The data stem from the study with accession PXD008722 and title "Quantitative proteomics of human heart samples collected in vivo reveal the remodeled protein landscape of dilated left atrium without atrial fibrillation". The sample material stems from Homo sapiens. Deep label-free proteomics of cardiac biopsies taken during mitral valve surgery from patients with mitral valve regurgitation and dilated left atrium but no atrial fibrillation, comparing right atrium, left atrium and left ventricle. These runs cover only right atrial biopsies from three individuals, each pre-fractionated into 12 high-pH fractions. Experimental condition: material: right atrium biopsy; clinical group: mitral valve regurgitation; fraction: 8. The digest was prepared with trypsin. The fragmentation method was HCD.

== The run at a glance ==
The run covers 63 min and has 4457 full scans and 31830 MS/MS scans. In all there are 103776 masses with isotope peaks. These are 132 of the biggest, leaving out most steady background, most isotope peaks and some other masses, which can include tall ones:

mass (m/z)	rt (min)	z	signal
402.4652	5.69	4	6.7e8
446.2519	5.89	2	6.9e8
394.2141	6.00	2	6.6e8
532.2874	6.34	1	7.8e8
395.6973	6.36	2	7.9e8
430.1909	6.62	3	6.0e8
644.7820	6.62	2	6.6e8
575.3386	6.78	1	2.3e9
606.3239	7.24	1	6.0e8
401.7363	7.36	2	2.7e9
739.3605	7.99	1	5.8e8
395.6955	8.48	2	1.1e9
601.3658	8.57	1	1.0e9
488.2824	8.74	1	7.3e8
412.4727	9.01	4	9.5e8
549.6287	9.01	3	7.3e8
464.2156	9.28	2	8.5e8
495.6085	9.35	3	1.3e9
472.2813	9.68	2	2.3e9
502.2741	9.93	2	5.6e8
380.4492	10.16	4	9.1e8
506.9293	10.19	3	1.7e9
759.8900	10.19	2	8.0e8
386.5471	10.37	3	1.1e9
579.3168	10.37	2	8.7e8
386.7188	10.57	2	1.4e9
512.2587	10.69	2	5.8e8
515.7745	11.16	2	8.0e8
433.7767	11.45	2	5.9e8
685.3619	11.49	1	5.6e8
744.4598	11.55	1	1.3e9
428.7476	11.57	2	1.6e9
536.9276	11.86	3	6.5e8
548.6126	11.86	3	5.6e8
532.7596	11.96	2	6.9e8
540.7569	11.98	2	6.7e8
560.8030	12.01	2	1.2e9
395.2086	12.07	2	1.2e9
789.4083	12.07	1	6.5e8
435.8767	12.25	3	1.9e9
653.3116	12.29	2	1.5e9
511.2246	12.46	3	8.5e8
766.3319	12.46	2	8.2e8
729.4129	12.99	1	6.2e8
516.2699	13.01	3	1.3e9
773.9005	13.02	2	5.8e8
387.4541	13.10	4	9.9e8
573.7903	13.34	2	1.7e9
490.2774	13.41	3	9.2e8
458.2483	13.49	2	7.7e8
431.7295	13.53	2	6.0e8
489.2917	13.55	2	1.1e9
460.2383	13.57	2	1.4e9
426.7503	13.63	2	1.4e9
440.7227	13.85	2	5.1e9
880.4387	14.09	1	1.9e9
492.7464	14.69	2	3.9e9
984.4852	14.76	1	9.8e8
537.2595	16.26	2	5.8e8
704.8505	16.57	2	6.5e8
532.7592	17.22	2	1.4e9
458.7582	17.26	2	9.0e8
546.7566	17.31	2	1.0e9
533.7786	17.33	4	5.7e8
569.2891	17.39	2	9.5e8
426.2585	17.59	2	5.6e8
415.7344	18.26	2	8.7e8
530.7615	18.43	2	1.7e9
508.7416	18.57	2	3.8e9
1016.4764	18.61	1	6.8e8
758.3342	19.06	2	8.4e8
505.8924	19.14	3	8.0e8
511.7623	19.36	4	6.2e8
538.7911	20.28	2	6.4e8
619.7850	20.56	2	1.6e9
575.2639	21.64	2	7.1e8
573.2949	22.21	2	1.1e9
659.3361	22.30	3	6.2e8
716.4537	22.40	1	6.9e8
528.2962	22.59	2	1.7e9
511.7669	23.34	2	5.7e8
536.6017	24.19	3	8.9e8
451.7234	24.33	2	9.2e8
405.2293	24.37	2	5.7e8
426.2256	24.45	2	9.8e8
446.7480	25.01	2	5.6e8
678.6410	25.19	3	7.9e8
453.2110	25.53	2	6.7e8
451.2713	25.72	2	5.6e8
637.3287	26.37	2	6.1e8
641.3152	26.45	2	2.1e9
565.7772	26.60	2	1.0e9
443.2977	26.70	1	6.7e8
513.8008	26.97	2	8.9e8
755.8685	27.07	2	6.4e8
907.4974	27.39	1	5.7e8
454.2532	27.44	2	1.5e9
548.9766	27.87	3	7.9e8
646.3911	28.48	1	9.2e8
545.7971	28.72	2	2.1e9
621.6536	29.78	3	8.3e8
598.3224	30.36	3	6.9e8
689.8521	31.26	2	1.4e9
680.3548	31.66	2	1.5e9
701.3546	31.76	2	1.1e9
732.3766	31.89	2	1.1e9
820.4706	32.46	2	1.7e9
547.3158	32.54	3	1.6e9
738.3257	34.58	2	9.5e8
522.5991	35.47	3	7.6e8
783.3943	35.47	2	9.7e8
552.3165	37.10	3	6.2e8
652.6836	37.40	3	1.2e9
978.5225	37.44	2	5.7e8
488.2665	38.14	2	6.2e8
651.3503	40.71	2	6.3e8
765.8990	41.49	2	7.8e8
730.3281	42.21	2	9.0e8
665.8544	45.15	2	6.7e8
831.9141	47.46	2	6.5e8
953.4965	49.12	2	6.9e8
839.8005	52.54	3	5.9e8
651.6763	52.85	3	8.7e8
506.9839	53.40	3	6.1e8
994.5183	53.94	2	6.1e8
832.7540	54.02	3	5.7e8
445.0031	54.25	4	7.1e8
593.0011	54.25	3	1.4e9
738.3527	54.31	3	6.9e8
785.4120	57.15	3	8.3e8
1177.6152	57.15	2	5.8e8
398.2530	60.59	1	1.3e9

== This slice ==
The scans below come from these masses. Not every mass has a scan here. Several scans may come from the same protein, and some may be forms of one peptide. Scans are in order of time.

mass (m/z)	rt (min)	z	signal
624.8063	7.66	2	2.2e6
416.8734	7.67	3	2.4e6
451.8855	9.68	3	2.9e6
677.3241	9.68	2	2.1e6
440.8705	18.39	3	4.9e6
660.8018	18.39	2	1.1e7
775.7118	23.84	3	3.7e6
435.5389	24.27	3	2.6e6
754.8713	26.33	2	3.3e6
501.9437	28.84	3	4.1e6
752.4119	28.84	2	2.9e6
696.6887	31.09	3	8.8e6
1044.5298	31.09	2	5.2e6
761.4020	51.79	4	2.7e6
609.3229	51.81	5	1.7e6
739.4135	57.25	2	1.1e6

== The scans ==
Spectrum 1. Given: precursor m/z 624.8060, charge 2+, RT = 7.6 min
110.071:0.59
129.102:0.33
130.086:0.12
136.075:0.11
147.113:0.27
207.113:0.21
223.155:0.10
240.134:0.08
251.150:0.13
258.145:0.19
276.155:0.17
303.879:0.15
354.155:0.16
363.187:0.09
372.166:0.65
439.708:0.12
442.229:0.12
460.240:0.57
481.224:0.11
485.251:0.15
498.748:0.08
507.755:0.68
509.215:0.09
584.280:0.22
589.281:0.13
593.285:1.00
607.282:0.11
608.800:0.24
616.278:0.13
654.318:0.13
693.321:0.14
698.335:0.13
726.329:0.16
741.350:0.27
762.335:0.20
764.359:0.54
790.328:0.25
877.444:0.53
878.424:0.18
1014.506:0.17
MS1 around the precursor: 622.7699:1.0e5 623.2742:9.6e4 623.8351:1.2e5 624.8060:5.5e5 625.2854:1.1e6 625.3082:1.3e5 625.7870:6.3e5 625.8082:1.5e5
Best candidate: AYHLAC[+57.0215]KEEK [99%]
Identified fragments:
507.755  y8++
372.166  b3
110.071  imm H
764.359  y6
877.444  y7
129.102  y1-H2O
147.113  y1
207.113  a2
258.145  y2-H2O
1014.506  y8
276.155  y2
354.155  b3-H2O
485.251  b4
693.321  y5
251.150  int. HL
589.281  y9++
130.086  y1-NH3
136.075  imm Y
223.155  int. HL-CO
498.748  y8-H2O++

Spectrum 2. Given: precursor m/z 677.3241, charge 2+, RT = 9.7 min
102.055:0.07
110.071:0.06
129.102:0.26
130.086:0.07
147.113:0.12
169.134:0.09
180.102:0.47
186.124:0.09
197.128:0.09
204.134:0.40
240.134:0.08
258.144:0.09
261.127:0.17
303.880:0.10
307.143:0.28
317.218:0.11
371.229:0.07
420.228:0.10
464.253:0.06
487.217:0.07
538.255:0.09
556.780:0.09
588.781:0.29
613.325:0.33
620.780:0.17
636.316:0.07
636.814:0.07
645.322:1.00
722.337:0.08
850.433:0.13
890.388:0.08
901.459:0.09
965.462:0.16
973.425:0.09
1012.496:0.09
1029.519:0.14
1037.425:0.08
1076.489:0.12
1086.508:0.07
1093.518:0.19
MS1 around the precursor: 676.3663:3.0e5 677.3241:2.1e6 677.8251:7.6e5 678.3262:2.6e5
Best candidate: LM[+15.9949]QDKEEM[+15.9949]IGK [99%]
Identified fragments:
645.322  parent-CH4SO++
204.134  y2
588.781  y10-CH4SO++
129.102  y1-H2O
1093.518  y9
261.127  b2
620.780  y10++
965.462  y8
1029.519  y9-CH4SO
850.433  y7
147.113  y1
1076.489  y9-NH3
317.218  y3
973.425  b8-CH4SO
197.128  b2-CH4SO
538.255  y9-H2O++
186.124  y2-H2O
901.459  y8-CH4SO
722.337  y6
1037.425  b8
890.388  b7
130.086  y1-NH3
1086.508  b9-CH4SO
102.055  imm E
464.253  y4

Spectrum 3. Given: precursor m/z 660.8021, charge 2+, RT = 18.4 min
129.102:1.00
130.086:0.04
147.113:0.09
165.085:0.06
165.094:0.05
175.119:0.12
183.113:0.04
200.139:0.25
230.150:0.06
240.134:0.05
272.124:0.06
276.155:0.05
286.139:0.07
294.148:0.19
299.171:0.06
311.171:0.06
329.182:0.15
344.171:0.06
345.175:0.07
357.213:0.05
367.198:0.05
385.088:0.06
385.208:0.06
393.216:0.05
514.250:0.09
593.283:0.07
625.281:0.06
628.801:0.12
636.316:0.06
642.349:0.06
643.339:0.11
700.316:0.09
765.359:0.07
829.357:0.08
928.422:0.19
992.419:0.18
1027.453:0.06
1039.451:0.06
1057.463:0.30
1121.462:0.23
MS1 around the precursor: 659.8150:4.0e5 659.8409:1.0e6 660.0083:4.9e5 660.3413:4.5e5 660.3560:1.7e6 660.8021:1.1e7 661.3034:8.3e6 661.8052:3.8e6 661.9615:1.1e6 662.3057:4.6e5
Best candidate: AKEYEC[+57.0215]FVM[+15.9949]K [99%]
Identified fragments:
129.102  y1-H2O
1057.463  y8-CH4SO
200.139  b2
1121.462  y8
928.422  y7-CH4SO
294.148  y2
992.419  y7
329.182  b3
628.801  parent-CH4SO++
147.113  y1
700.316  y5
829.357  y6
765.359  y6-CH4SO
593.283  y9-CH4SO++
230.150  y2-CH4SO
636.316  y5-CH4SO
625.281  y9++
311.171  b3-H2O
1027.453  b8
393.216  y3
183.113  b2-NH3
130.086  y1-NH3

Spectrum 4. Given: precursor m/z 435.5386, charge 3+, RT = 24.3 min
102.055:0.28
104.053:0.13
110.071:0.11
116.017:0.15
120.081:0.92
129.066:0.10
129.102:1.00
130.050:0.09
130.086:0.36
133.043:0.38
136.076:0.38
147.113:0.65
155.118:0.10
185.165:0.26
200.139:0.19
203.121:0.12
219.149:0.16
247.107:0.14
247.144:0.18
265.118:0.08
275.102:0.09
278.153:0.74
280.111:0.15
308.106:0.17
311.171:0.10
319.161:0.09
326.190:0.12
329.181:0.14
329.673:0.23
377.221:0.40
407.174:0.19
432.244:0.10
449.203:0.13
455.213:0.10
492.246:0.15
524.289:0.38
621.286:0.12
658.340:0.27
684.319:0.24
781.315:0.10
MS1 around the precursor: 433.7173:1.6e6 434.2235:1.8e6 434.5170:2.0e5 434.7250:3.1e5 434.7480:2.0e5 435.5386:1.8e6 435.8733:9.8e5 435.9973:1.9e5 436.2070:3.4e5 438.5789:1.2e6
Compared with scan 3, the neutral mass is about 16.00 Da lighter. The peaks in common include that scan's b2, b3 and y1. Shifted by that mass: that scan's y2 to 278.153, y3 to 377.221, y5 to 684.319.
Best candidate: AKEYEC[+57.0215]FVMK [99%]
Identified fragments:
129.102  y1-H2O
120.081  imm F
278.153  y2
147.113  y1
377.221  y3
136.076  imm Y
133.043  imm C(cam)
524.289  y4
130.086  y1-NH3
102.055  imm E
684.319  y5
200.139  b2
407.174  int. C[+57.0215]FV
247.144  int. FV
308.106  int. C[+57.0215]F
219.149  int. FV-CO
492.246  b4
280.111  int. C[+57.0215]F-CO
329.181  b3
104.053  imm M
621.286  b5
311.171  b3-H2O
781.315  b6

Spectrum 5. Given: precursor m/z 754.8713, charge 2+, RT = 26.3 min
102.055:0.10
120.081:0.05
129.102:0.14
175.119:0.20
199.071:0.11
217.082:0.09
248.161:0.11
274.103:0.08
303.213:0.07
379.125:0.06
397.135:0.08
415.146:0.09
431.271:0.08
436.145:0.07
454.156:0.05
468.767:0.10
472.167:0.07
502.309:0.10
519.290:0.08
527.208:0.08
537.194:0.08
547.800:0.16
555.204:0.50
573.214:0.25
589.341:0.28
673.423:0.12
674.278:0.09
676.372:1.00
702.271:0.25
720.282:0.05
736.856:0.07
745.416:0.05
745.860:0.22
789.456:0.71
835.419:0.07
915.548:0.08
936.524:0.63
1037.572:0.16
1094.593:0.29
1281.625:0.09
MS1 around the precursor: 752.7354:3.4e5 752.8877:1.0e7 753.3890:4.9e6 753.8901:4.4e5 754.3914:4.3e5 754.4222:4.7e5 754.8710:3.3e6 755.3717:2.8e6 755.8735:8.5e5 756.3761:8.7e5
Best candidate: [-17.0265]-QSSEGTFLSSAQKR [99%]
Identified fragments:
676.372  y6
789.456  y7
936.524  y8
555.204  b6-H2O
1094.593  y10
589.341  y5
573.214  b6
702.271  b7-H2O
745.860  parent-H2O++
175.119  y1
1037.572  y9
547.800  y10++
199.071  b2
502.309  y4
102.055  imm E
468.767  y8++
415.146  b4
217.082  int. SE
519.290  y9++
431.271  y3
397.135  b4-H2O
274.103  int. SEG
472.167  b5
303.213  y2
120.081  imm F
720.282  b7
454.156  b5-H2O

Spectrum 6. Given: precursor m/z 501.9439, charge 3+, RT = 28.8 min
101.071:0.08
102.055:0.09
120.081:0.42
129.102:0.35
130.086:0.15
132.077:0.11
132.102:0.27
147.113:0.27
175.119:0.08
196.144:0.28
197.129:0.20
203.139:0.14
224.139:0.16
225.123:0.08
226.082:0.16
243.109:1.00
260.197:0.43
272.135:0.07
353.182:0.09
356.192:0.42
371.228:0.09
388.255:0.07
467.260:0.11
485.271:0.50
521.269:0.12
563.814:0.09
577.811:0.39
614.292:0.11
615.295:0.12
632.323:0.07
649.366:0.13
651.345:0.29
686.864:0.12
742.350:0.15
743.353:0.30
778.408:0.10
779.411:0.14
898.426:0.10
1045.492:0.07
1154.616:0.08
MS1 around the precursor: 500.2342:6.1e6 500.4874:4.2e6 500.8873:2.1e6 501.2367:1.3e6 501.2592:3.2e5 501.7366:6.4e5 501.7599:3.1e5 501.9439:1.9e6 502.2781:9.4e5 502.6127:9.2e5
Best candidate: KKPERSEDALFAL [99%]
Identified fragments:
120.081  imm F
577.811  b10++
129.102  b2++
651.345  b11++
132.102  y1
203.139  y2
686.864  b12++
521.269  b9++
102.055  imm E
1154.616  b10

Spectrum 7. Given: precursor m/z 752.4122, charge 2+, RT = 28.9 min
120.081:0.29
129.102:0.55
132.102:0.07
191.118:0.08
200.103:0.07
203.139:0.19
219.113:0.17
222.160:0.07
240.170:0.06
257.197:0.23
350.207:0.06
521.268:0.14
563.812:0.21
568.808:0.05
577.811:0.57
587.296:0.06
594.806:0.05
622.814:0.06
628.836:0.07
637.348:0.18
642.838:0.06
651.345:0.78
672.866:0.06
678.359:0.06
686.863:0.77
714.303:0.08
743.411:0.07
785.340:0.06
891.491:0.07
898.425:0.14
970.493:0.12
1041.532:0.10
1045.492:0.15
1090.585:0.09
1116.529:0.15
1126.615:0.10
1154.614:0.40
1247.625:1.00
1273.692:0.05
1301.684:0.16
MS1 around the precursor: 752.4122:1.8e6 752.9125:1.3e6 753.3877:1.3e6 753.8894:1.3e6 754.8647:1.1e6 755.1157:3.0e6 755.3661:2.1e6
The same neutral mass as scan 6, in a different charge state and at about the same time. The peaks in common include scan 6's b9++, b10, b10++, b11++, b12++, y1 and y2.
Best candidate: KKPERSEDALFAL [99%]
Identified fragments:
1247.625  y11
651.345  b11++
686.863  b12++
577.811  b10++
1154.614  b10
120.081  imm F
257.197  b2
203.139  y2
219.113  int. FA
1301.684  b11
521.268  b9++
970.493  b8
1126.615  a10
1041.532  b9
714.303  int. PERSED
191.118  int. FA-CO
743.411  parent-H2O++
132.102  y1
350.207  y3
240.170  b2-NH3
642.838  b11-NH3++
1273.692  a11
568.808  b10-H2O++

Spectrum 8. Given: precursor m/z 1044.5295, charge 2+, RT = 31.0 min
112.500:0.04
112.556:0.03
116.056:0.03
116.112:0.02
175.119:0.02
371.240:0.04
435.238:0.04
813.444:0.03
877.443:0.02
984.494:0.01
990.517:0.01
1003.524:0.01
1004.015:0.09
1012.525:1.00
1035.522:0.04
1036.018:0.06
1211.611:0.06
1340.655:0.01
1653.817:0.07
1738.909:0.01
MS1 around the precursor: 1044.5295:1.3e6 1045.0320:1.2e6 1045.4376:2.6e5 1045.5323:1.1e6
Best candidate: RLQQTQNQVDEVVDIM[+15.9949]R [90%]
Identified fragments:
1012.525  parent-CH4SO++
1653.817  b14
1211.611  b10
1036.018  parent-NH3++
435.238  y3
371.240  y3-CH4SO
1035.522  parent-H2O++
813.444  y7-CH4SO
877.443  y7
175.119  y1
1340.655  b11

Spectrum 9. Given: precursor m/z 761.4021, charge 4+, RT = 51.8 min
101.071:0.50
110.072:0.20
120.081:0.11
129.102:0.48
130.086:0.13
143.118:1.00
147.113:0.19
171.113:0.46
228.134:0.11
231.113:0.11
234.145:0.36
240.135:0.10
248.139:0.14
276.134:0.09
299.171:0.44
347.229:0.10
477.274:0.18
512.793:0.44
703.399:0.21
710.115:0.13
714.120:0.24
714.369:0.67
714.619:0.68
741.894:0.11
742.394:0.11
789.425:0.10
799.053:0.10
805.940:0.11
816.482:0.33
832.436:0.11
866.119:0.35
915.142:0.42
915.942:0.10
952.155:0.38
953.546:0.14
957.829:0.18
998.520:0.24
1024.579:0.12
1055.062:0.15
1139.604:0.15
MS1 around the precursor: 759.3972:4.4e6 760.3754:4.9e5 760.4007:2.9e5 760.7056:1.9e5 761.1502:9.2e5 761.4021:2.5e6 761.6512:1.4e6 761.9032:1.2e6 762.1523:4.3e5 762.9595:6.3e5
Best candidate: AVQFTEEKLGQAEKTELDAHLENLLSK as its M+1 isotope [99%]
Identified fragments:
143.118  a2
101.071  imm Q
129.102  y1-H2O
171.113  b2
512.793  y9++
299.171  b3
915.142  y24+++
234.145  y2
866.119  y23+++
816.482  y7
998.520  y18++
703.399  y6
110.072  imm H
147.113  y1
477.274  y8++
957.829  y25+++
1055.062  y19++
1139.604  y10
248.139  int. QF-CO
953.546  y8
130.086  y1-NH3
1024.579  y9
742.394  y13++ 13C
120.081  imm F
228.134  int. VQ
832.436  y22+++
805.940  y14++
741.894  y13++
789.425  y21+++
347.229  y3
276.134  int. QF

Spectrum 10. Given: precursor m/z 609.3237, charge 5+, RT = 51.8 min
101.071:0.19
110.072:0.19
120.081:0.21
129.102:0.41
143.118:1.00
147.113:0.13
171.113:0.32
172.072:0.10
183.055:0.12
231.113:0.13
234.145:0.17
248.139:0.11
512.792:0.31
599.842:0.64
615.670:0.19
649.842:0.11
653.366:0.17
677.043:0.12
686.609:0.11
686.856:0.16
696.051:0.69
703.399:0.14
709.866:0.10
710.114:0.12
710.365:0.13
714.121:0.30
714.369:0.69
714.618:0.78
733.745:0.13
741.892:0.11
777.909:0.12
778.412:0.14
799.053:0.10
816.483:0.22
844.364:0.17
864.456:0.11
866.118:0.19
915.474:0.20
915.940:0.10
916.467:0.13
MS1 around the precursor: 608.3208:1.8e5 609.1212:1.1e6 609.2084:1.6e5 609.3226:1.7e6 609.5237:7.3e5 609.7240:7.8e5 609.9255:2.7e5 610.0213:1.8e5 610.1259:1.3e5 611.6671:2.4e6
Best candidate: AVQFTEEKLGQAEKTELDAHLENLLSK as its M+1 isotope [90%]
Identified fragments:
143.118  a2
129.102  y1-H2O
171.113  b2
512.792  y9++
816.483  y7
120.081  imm F
866.118  y23+++
110.072  imm H
101.071  imm Q
234.145  y2
703.399  y6
147.113  y1
741.892  y13++

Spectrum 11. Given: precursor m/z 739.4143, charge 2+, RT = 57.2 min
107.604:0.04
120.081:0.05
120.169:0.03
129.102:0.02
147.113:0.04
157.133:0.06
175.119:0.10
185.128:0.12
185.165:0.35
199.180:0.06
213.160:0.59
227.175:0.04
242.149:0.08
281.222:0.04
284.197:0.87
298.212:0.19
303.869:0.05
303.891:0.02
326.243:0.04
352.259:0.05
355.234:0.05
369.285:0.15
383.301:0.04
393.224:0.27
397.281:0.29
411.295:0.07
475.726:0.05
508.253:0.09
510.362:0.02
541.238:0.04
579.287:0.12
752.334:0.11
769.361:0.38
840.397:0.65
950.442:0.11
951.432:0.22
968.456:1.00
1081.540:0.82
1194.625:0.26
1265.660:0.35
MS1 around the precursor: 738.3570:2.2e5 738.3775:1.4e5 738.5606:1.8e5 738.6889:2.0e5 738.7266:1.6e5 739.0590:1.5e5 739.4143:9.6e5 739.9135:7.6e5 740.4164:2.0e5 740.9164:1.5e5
Best candidate: VLALIQAW[+3.9949]ADAFR [90%]
Identified fragments:
968.456  y8
284.197  b3
1081.540  y9
840.397  y7
213.160  b2
769.361  y6
185.165  a2
1265.660  y11
397.281  b4
393.224  y3
1194.625  y10
951.432  y8-NH3
298.212  int. LAL
369.285  a4
185.128  int. LA
579.287  y5
950.442  y8-H2O
752.334  y6-NH3
175.119  y1
508.253  y4
242.149  int. IQ
411.295  int. LALI
199.180  int. LI-CO
157.133  int. LA-CO
355.234  int. LIQ
475.726  y8-H2O++
120.081  imm F
227.175  int. LI
510.362  b5

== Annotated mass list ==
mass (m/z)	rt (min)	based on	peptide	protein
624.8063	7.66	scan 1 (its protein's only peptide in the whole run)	AYHLAC[+57.0215]KEEK	PACSIN1 (rests on one peptide)
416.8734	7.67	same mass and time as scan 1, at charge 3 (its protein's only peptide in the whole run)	AYHLAC[+57.0215]KEEK	PACSIN1 (rests on one peptide)
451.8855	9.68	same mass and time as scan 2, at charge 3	LM[+15.9949]QDKEEM[+15.9949]IGK	PAWR
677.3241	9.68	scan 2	LM[+15.9949]QDKEEM[+15.9949]IGK	PAWR
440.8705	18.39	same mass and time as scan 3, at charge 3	AKEYEC[+57.0215]FVM[+15.9949]K	TXLNB
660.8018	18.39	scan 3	AKEYEC[+57.0215]FVM[+15.9949]K	TXLNB
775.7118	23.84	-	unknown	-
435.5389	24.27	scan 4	AKEYEC[+57.0215]FVMK	TXLNB
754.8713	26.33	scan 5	[-17.0265]-QSSEGTFLSSAQKR	TOM1L2
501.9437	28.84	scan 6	KKPERSEDALFAL	TOM1L2 (or a close relative)
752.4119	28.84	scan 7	KKPERSEDALFAL	TOM1L2 (or a close relative)
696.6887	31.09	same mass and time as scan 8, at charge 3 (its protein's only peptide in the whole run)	RLQQTQNQVDEVVDIM[+15.9949]R	VAMP3 (rests on one peptide)
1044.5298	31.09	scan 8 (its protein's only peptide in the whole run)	RLQQTQNQVDEVVDIM[+15.9949]R	VAMP3 (rests on one peptide)
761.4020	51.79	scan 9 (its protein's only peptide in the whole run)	AVQFTEEKLGQAEKTELDAHLENLLSK as its M+1 isotope	SH3GLB1 (rests on one peptide)
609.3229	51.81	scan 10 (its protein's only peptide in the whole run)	AVQFTEEKLGQAEKTELDAHLENLLSK as its M+1 isotope	SH3GLB1 (rests on one peptide)
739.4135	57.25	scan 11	VLALIQAW[+3.9949]ADAFR	TOM1L2 (or a close relative)

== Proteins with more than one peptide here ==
- Scans 5, 6, 7 and 11: 3 peptides of Isoform 5 of TOM1-like protein 2 (TOM1L2, Q6ZVM7-5). These scans cover residues 117-129, 369-382 and 471-483 of its 483 residues. 2 of the peptides could also come from a close relative.